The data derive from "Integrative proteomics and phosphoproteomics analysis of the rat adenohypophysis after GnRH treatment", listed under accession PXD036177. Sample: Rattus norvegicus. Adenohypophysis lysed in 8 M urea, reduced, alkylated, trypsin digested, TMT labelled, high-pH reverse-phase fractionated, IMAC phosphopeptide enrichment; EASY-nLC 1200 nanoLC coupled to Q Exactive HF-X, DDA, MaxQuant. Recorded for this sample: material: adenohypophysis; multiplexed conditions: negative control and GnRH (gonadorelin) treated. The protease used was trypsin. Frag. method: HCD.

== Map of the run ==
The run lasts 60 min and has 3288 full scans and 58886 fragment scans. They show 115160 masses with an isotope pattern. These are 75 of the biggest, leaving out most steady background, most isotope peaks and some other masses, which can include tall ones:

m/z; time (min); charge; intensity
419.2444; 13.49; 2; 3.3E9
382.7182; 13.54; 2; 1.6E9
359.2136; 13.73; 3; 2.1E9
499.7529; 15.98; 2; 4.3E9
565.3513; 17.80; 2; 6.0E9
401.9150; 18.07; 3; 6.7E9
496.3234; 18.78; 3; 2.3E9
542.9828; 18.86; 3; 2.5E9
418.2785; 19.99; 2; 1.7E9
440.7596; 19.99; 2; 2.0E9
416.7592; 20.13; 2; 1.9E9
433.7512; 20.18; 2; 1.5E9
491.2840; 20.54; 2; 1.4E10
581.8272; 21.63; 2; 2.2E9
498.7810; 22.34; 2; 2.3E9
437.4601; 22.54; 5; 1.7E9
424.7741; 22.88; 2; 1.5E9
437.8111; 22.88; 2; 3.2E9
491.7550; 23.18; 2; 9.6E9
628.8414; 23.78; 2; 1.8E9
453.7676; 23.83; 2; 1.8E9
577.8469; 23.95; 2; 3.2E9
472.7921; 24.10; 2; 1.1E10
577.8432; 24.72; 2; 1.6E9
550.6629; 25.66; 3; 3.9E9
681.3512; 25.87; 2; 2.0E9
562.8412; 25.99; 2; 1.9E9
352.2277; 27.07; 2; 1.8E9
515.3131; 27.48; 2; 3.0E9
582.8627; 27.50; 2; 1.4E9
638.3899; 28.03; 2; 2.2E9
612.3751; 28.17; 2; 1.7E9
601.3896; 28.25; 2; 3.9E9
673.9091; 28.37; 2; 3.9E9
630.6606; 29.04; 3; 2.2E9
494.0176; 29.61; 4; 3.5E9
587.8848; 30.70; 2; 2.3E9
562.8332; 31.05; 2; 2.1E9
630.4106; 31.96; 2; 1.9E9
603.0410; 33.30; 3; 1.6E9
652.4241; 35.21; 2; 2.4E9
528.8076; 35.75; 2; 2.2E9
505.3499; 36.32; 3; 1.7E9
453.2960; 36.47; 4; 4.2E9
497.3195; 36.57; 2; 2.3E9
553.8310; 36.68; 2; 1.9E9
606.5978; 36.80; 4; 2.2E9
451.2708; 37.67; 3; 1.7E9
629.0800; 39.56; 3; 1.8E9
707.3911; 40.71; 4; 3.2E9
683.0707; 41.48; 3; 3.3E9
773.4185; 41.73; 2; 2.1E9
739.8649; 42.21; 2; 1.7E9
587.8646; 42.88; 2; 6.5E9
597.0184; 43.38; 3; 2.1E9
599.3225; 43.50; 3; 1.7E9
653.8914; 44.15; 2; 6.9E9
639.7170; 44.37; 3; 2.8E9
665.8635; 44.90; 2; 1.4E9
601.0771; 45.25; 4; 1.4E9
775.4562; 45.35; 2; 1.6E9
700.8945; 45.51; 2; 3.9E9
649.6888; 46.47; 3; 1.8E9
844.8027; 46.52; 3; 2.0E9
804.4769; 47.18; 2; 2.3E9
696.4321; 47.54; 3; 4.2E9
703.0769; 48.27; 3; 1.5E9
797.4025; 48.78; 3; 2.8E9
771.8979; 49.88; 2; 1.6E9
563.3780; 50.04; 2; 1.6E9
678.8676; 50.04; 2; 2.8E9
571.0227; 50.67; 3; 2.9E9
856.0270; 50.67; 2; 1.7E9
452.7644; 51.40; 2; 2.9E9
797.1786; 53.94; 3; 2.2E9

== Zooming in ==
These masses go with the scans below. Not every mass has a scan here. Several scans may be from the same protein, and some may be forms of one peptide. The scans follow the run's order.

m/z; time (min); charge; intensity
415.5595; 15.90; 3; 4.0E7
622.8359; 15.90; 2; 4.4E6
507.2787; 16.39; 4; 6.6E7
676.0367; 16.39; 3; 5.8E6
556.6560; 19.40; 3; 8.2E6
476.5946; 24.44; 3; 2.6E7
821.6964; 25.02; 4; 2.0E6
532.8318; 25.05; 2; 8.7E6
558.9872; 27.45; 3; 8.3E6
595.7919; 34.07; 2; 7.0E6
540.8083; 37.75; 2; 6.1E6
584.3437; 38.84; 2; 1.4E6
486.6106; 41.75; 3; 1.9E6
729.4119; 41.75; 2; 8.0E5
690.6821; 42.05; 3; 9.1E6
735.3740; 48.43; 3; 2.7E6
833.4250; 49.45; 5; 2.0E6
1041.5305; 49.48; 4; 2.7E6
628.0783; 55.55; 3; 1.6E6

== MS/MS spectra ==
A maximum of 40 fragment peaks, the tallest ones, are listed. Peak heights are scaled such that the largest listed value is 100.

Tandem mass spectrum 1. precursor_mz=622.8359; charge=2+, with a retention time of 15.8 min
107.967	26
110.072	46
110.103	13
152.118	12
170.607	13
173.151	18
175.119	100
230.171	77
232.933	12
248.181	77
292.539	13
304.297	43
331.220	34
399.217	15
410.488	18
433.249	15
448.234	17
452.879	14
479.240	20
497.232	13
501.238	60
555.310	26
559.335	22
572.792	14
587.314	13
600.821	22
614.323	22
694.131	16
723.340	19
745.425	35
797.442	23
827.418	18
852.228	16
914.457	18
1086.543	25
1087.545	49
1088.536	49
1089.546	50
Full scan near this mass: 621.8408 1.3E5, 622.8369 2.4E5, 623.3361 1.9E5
Sequences that fit:
- [+229.1629]-TSHLEC[+57.0215]IR (0.98)
Protein: Inhibitor of carbonic anhydrase (Inhca, A0ABK0LXQ3)
Marked peaks: 175.119 (y1+); 230.171 (whole tag); 110.072 (imm. H); 331.220 (b1+); 555.310 (b3+); 797.442 (b5+); 614.323 (precursor-NH3++); 479.240 (b6++); 827.418 (y6+); 914.457 (y7+); 448.234 (y3+); 399.217 (b5++)

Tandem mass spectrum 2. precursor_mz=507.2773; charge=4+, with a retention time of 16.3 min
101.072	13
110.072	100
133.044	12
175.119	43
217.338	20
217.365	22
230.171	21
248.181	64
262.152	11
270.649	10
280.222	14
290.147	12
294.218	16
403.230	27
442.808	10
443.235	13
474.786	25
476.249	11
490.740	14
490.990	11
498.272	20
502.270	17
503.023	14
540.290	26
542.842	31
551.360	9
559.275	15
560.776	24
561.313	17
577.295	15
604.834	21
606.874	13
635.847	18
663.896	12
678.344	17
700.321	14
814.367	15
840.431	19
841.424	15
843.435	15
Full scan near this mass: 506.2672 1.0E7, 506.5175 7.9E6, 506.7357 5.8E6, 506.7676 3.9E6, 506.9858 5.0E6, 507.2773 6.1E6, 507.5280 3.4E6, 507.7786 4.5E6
Sequences that fit:
- [+229.1629]-K[+229.1629]PVTEAQNC[+57.0215]HLDR (0.99)
Protein: Inhibitor of carbonic anhydrase (Inhca, A0ABK0LXQ3)
Marked peaks: 110.072 (imm. H); 175.119 (y1+); 542.842 (b6++); 403.230 (y3+); 540.290 (y4+); 230.171 (whole tag); 294.218 (b1++); 814.367 (y6+); 700.321 (y5+); 503.023 (precursor-NH3++++); 606.874 (b7++); 101.072 (imm. Q); 133.044 (imm. C(cam)); 663.896 (b8++); 290.147 (y2+); 442.808 (b4++); 270.649 (y4++)

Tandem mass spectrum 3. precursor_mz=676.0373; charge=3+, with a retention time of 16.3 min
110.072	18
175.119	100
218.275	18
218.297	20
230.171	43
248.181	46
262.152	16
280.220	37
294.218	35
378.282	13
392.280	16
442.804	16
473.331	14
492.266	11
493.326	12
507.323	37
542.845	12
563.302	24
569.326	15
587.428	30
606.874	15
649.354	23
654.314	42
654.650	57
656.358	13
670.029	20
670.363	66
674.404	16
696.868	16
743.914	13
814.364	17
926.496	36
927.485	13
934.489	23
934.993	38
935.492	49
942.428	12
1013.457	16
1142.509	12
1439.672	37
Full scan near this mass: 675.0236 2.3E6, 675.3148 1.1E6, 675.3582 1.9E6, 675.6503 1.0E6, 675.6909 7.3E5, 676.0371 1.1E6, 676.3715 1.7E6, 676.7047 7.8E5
Same neutral mass as scan 2, at another charge and at about the same time. The peaks in common include scan 2's b1++, b4++, b6++, b7++, y1+ and y6+.
Sequences that fit:
- [+229.1629]-K[+229.1629]PVTEAQNC[+57.0215]HLDR (0.99)
Protein: Inhibitor of carbonic anhydrase (Inhca, A0ABK0LXQ3)
Marked peaks: 175.119 (y1+); 670.363 (precursor-NH3+++); 230.171 (whole tag); 507.323 (b5++); 1439.672 (y12+); 926.496 (b12++); 294.218 (b1++); 587.428 (b1+); 670.029 (precursor-H2O+++); 110.072 (imm. H); 814.364 (y6+); 392.280 (b3++); 442.804 (b4++); 1013.457 (y8+); 606.874 (b7++); 743.914 (b9++); 542.845 (b6++); 1142.509 (y9+); 942.428 (y7+)

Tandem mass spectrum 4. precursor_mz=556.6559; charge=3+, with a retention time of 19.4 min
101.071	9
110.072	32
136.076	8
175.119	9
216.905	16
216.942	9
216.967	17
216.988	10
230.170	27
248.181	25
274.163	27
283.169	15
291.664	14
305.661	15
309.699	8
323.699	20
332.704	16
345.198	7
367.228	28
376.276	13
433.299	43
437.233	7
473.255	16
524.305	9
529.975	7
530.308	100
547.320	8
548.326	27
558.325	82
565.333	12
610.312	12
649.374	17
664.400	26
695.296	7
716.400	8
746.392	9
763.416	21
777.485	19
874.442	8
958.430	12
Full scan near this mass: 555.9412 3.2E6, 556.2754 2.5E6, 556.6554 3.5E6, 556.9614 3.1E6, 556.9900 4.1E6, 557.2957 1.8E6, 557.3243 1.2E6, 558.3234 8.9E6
Sequences that fit:
- [+229.1629]-HPTVLQNTDGK[+229.1629] (0.99)
Protein: Inhibitor of carbonic anhydrase (Inhca, A0ABK0LXQ3)
Marked peaks: 433.299 (y2+); 110.072 (imm. H); 367.228 (b1+); 548.326 (y3+); 274.163 (b3-H2O++); 230.170 (whole tag); 664.400 (b4+); 763.416 (y5+); 323.699 (b4-H2O++); 777.485 (b5+); 649.374 (y4+); 332.704 (b4++); 283.169 (b3++); 376.276 (y1+); 565.333 (b3+); 101.071 (imm. Q); 746.392 (y5-NH3+); 874.442 (y6-NH3+); 547.320 (b3-H2O+); 437.233 (y6-H2O++)

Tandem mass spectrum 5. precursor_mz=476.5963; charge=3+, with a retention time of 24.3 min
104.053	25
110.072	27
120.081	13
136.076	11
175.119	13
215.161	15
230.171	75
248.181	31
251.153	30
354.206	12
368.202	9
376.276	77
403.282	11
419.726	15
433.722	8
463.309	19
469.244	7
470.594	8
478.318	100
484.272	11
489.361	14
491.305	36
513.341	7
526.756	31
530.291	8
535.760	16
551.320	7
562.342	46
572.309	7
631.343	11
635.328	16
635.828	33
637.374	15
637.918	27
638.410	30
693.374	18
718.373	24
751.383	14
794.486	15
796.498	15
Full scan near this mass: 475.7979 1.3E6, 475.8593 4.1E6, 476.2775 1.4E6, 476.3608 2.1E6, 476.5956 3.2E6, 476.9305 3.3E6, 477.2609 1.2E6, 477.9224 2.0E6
Sequences that fit:
- [+229.1629]-RDFSMADK[+229.1629] (0.99)
Protein: Coatomer subunit beta' (Copb2, O35142)
Marked peaks: 376.276 (y1+); 230.171 (whole tag); 562.342 (y3+); 491.305 (y2+); 526.756 (b7++); 251.153 (b2++); 104.053 (imm. M); 718.373 (b4-NH3+); 693.374 (y4+); 120.081 (imm. F); 631.343 (b3-NH3+); 484.272 (b2-NH3+); 368.202 (b4++); 470.594 (precursor-H2O+++); 433.722 (b5++); 469.244 (b6++)

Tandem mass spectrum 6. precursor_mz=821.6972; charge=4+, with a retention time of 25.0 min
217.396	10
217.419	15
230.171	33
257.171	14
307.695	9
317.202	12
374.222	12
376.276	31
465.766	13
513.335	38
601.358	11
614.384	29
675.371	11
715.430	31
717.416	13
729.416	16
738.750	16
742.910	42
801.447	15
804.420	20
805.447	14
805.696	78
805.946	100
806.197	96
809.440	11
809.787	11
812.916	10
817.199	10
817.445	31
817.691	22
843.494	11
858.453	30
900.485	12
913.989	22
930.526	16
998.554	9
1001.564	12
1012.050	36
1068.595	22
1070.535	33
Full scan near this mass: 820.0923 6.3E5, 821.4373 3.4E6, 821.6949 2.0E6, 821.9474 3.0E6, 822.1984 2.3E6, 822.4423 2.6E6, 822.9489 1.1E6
Sequences that fit:
- [+229.1629]-ATAQQEPDGK[+229.1629]PASSPVIM[+15.9949]ASQTTHK[+229.1629] (0.99)
Protein: Coatomer subunit beta' (Copb2, O35142)
Marked peaks: 805.946 (precursor-CH4SO++++ iso1); 806.197 (precursor-CH4SO++++ iso2); 805.696 (precursor-CH4SO++++); 742.910 (b10++); 513.335 (y2+); 1012.050 (b16++); 230.171 (whole tag); 1070.535 (b8+); 817.445 (precursor-NH3++++); 715.430 (y4+); 376.276 (y1+); 858.453 (b6+); 614.384 (y3+); 1068.595 (b17++); 913.989 (b14++); 817.691 (precursor-NH3++++ iso1); 930.526 (y6+); 738.750 (y17+++); 729.416 (b5+); 257.171 (y2++); 465.766 (y6++); 900.485 (y15++); 1001.564 (y7+); 601.358 (b4+); 843.494 (y5+); 809.440 (y19+++); 817.199 (precursor-H2O++++); 307.695 (y3++)

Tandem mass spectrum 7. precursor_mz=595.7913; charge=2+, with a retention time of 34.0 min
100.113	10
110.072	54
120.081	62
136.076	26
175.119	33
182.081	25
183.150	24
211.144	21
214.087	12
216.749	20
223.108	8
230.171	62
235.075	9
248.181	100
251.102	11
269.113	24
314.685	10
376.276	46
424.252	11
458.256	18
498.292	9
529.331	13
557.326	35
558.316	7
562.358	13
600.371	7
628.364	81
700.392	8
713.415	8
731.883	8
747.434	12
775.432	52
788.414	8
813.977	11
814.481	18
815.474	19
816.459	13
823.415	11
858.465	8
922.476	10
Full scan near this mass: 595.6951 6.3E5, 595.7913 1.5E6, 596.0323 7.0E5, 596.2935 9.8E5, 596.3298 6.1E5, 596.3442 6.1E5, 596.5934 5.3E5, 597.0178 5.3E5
Sequences that fit:
- [+229.1629]-NNVAFM[+15.9949]SY (0.99)
Protein: Coatomer subunit beta' (Copb2, O35142)
Marked peaks: 628.364 (b4+); 230.171 (whole tag); 120.081 (imm. F); 775.432 (b5+); 557.326 (b3+); 136.076 (imm. Y); 182.081 (y1+); 269.113 (y2+); 458.256 (b2+); 529.331 (a3+); 747.434 (a5+); 251.102 (y2-H2O+); 922.476 (b6+); 858.465 (b6-CH4SO+); 600.371 (a4+)

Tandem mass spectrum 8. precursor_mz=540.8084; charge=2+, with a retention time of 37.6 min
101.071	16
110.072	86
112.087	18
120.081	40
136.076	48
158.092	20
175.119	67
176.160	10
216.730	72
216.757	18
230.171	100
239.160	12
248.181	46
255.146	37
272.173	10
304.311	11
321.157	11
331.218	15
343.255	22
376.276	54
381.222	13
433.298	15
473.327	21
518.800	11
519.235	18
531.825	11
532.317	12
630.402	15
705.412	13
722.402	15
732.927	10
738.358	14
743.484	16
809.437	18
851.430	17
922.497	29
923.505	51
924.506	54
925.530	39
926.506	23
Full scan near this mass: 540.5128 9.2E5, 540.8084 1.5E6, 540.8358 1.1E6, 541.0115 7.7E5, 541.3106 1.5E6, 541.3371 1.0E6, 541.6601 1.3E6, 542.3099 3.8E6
Sequences that fit:
- [+229.1629]-LMFTSPR (0.98)
Protein: Golgin A4 (Golga4, A0ABK0LNQ2)
Marked peaks: 230.171 (whole tag); 175.119 (y1+); 120.081 (imm. F); 255.146 (y2-NH3+); 343.255 (b1+); 158.092 (y1-NH3+); 809.437 (b5+); 112.087 (imm. R-NH3); 722.402 (b4+); 738.358 (y6+); 272.173 (y2+)

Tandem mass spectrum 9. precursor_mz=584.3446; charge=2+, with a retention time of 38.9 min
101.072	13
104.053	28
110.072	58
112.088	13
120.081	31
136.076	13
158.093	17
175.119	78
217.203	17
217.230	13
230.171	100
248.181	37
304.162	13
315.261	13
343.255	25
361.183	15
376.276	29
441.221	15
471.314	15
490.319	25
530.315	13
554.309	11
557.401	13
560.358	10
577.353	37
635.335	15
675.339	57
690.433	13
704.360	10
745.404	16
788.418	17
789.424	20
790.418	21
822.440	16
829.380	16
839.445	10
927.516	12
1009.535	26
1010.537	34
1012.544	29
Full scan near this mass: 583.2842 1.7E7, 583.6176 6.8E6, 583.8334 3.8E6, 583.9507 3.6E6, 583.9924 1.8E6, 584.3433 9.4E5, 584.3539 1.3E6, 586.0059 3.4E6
Sequences that fit:
- [+229.1629]-VMVYSALR (0.50)
Protein: Gamma-secretase subunit APH-1 (Aph1a, A0ABK0KYA7), if the peptide is right
Marked peaks: 230.171 (whole tag); 175.119 (y1+); 104.053 (imm. M); 158.093 (y1-NH3+); 112.088 (imm. R-NH3); 136.076 (imm. Y); 839.445 (y7+)

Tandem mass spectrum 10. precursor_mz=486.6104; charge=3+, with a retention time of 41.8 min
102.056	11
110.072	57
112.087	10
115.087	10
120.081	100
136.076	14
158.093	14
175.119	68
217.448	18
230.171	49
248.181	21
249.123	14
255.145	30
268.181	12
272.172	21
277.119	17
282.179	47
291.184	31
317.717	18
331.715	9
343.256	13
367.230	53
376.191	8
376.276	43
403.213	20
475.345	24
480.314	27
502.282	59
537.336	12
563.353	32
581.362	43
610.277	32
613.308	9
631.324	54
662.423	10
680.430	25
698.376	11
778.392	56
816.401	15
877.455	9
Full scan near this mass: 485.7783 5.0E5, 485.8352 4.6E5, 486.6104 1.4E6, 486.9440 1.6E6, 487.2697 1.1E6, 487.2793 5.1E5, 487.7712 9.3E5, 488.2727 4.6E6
Sequences that fit:
- [+229.1629]-HLTVFEVMPR (0.99)
Protein: Inhibitor of carbonic anhydrase (Inhca, A0ABK0LXQ3)
Marked peaks: 120.081 (imm. F); 175.119 (y1+); 502.282 (y4+); 110.072 (imm. H); 778.392 (y6+); 631.324 (y5+); 367.230 (b1+); 230.171 (whole tag); 282.179 (b3-H2O++); 581.362 (b3+); 563.353 (b3-H2O+); 291.184 (b3++); 255.145 (y2-NH3+); 480.314 (b2+); 680.430 (b4+); 272.172 (y2+); 403.213 (y3+); 277.119 (internal FE); 249.123 (internal FE-CO); 158.093 (y1-NH3+); 102.056 (imm. E); 662.423 (b4-H2O+); 112.087 (imm. R-NH3); 613.308 (y5-H2O+); 877.455 (y7+); 331.715 (b4-H2O++)

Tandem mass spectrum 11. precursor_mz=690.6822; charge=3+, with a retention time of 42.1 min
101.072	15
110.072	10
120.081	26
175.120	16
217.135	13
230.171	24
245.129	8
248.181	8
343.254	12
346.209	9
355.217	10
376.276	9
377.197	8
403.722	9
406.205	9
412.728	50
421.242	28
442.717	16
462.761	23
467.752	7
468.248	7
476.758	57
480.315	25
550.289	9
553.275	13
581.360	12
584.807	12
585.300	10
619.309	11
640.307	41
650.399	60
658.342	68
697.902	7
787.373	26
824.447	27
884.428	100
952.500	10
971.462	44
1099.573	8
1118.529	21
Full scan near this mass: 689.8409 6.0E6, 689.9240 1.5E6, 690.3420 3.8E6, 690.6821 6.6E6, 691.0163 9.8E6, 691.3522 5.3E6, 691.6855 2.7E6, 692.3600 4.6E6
Sequences that fit:
- [+229.1629]-LHTQDQFSPFSFSSGR (0.99)
Protein: Methylcrotonoyl-CoA carboxylase subunit alpha, mitochondrial (Mccc1, Q5I0C3)
Marked peaks: 884.428 (y8+); 476.758 (b6++); 412.728 (b5++); 971.462 (y9+); 640.307 (y6+); 824.447 (b5+); 120.081 (imm. F); 787.373 (y7+); 480.315 (b2+); 230.171 (whole tag); 1118.529 (y10+); 442.717 (y8++); 175.120 (y1+); 101.072 (imm. Q); 553.275 (y5+); 217.135 (internal PF-CO); 584.807 (b8-H2O++); 581.360 (b3+); 343.254 (b1+); 110.072 (imm. H); 952.500 (b6+); 355.217 (b4++); 585.300 (b8-NH3++); 403.722 (b5-H2O++); 346.209 (b4-H2O++); 550.289 (b7++); 406.205 (y4+); 245.129 (internal PF); 1099.573 (b7+); 468.248 (b6-NH3++); 467.752 (b6-H2O++)

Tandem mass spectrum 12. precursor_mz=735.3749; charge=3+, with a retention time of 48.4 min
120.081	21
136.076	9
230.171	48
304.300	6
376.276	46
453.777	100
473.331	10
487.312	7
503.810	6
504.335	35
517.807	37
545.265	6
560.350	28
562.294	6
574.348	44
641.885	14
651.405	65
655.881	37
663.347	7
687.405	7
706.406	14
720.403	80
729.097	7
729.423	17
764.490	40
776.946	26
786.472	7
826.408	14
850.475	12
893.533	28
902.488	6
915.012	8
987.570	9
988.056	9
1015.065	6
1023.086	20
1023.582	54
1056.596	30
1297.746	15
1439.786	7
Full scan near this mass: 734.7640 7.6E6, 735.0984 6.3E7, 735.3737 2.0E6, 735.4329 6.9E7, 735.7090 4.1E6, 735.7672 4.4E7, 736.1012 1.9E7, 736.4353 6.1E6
Sequences that fit:
- [+229.1629]-TGLWVGDC[+57.0215]FIYTSSVNR (0.90)
Protein: Coatomer subunit beta' (Copb2, O35142)
Marked peaks: 230.171 (whole tag); 120.081 (imm. F); 826.408 (y7+); 473.331 (a3+); 136.076 (imm. Y); 687.405 (b4+); 663.347 (y6+); 786.472 (b5+); 545.265 (y5-NH3+); 562.294 (y5+)
Likely interfering peptide: [+229.1629]-GFK[+229.1629]DQIYEIFQK[+229.1629], 3+, precursor 735.10. Ions: 376.276 (y1+); 504.335 (y2+); 651.405 (y3+); 764.490 (y4+); 893.533 (y5+); 1056.596 (y6+); 1297.746 (y8+)

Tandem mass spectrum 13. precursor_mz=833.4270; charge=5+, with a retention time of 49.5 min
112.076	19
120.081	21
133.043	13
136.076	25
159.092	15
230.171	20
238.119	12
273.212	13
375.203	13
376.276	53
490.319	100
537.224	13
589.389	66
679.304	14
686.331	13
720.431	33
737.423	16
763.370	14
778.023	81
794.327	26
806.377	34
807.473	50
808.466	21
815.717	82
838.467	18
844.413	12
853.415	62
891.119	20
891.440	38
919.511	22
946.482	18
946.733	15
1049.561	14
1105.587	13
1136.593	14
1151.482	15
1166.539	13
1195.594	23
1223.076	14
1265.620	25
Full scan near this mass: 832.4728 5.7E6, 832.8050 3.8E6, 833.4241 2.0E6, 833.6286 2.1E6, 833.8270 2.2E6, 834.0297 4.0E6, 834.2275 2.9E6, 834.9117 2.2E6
Sequences that fit:
- [+229.1629]-C[+57.0215]QFSLAQEC[+57.0215]LHHAQDYGGLLLLATASGNASMVNK[+229.1629] (0.90)
Protein: Coatomer subunit beta' (Copb2, O35142)
Marked peaks: 490.319 (y2+); 815.717 (b19+++); 778.023 (b18+++); 589.389 (y3+); 853.415 (b20+++); 376.276 (y1+); 807.473 (y5+); 720.431 (y4+); 136.076 (imm. Y); 120.081 (imm. F); 230.171 (whole tag); 891.119 (b21+++); 1136.593 (y9+); 1049.561 (y8+); 1223.076 (b19++); 133.043 (imm. C(cam)); 1166.539 (b18++)

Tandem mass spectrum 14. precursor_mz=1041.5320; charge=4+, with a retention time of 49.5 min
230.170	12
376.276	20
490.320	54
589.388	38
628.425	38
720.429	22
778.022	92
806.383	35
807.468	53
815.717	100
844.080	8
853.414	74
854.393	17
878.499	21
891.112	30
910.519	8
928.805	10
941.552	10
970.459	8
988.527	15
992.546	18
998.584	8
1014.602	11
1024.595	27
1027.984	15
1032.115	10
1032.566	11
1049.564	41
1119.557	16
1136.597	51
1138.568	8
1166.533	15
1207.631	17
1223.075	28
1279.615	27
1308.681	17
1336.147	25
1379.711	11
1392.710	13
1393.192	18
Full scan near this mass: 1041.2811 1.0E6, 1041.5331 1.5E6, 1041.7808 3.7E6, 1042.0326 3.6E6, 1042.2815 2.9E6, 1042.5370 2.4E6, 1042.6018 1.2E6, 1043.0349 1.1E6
Same neutral mass as scan 13, in a different charge state and at about the same time. Shared peaks include scan 13's b21+++, y1+, y2+, y3+, y4+, y5+, y8+ and y9+.
Sequences that fit:
- [+229.1629]-C[+57.0215]QFSLAQEC[+57.0215]LHHAQDYGGLLLLATASGNASMVNK[+229.1629] (0.99)
Protein: Coatomer subunit beta' (Copb2, O35142)
Marked peaks: 815.717 (b19+++); 778.022 (b18+++); 853.414 (b20+++); 490.320 (y2+); 807.468 (y5+); 1136.597 (y9+); 1049.564 (y8+); 589.388 (y3+); 891.112 (b21+++); 1223.075 (b19++); 1279.615 (b20++); 1336.147 (b21++); 720.429 (y4+); 878.499 (y6+); 376.276 (y1+); 992.546 (y7+); 1207.631 (y10+); 1308.681 (y11+); 1119.557 (b29+++); 1166.533 (b18++); 1027.984 (b15++); 1392.710 (b22++); 230.170 (whole tag); 1379.711 (y12+); 928.805 (b22+++); 970.459 (b14++)

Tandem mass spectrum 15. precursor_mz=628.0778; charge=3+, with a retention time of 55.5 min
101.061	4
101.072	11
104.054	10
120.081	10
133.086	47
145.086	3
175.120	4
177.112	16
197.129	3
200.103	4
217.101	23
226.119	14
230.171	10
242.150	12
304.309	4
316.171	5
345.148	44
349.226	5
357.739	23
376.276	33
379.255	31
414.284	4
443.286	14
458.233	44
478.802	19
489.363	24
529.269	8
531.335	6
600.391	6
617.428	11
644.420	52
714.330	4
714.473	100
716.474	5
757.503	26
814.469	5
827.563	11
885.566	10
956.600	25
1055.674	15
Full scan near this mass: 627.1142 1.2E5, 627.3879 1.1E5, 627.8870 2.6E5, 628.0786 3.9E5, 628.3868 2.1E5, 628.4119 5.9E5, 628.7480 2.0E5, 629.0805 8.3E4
Sequences that fit:
- [+229.1629]-SLTLLQAVLPQIK[+229.1629] (0.99)
Protein: Rho GTPase-activating protein 44 (Arhgap44, F1LQX4)
Marked peaks: 714.473 (y4+); 644.420 (b4+); 376.276 (y1+); 757.503 (b5+); 956.600 (b7+); 489.363 (y2+); 357.739 (y4++); 1055.674 (b8+); 226.119 (internal PQ); 242.150 (internal LQ); 617.428 (y3+); 101.072 (imm. Q); 827.563 (y5+); 885.566 (b6+); 230.171 (whole tag); 531.335 (b3+); 600.391 (y3-NH3+); 349.226 (y4-NH3++); 200.103 (internal QA); 414.284 (y5++)

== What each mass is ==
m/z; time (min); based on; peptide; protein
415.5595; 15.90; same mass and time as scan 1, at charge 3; [+229.1629]-TSHLEC[+57.0215]IR; Inhca
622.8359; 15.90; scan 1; [+229.1629]-TSHLEC[+57.0215]IR; Inhca
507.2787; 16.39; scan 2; [+229.1629]-K[+229.1629]PVTEAQNC[+57.0215]HLDR; Inhca
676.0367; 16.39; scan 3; [+229.1629]-K[+229.1629]PVTEAQNC[+57.0215]HLDR; Inhca
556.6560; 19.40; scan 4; [+229.1629]-HPTVLQNTDGK[+229.1629]; Inhca
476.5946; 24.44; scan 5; [+229.1629]-RDFSMADK[+229.1629]; Copb2
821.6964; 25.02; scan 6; [+229.1629]-ATAQQEPDGK[+229.1629]PASSPVIM[+15.9949]ASQTTHK[+229.1629]; Copb2
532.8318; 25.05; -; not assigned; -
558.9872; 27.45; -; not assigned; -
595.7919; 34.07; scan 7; [+229.1629]-NNVAFM[+15.9949]SY; Copb2
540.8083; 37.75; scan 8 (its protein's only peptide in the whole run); [+229.1629]-LMFTSPR; Golga4 (rests on one peptide)
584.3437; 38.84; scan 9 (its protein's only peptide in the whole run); [+229.1629]-VMVYSALR (only a guess); Aph1a, if the peptide is right (rests on one peptide)
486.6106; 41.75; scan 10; [+229.1629]-HLTVFEVMPR; Inhca
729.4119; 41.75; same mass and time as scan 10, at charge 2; [+229.1629]-HLTVFEVMPR; Inhca
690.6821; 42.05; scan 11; [+229.1629]-LHTQDQFSPFSFSSGR; Mccc1
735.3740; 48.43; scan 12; [+229.1629]-TGLWVGDC[+57.0215]FIYTSSVNR; Copb2
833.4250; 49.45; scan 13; [+229.1629]-C[+57.0215]QFSLAQEC[+57.0215]LHHAQDYGGLLLLATASGNASMVNK[+229.1629]; Copb2
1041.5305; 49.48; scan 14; [+229.1629]-C[+57.0215]QFSLAQEC[+57.0215]LHHAQDYGGLLLLATASGNASMVNK[+229.1629]; Copb2
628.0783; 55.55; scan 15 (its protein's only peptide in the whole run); [+229.1629]-SLTLLQAVLPQIK[+229.1629]; Arhgap44 (rests on one peptide)

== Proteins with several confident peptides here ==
- Scans 1, 2, 3, 4 and 10: 4 peptides of Inhibitor of carbonic anhydrase (Inhca, A0ABK0LXQ3). These scans cover residues 170-177, 334-343, 665-675 and 699-711 of its 808 residues.
- Scans 5, 6, 7, 12, 13 and 14: 5 peptides of Coatomer subunit beta' (Copb2, O35142). These scans cover residues 526-542, 601-608, 681-714, 725-732 and 847-871 of its 905 residues.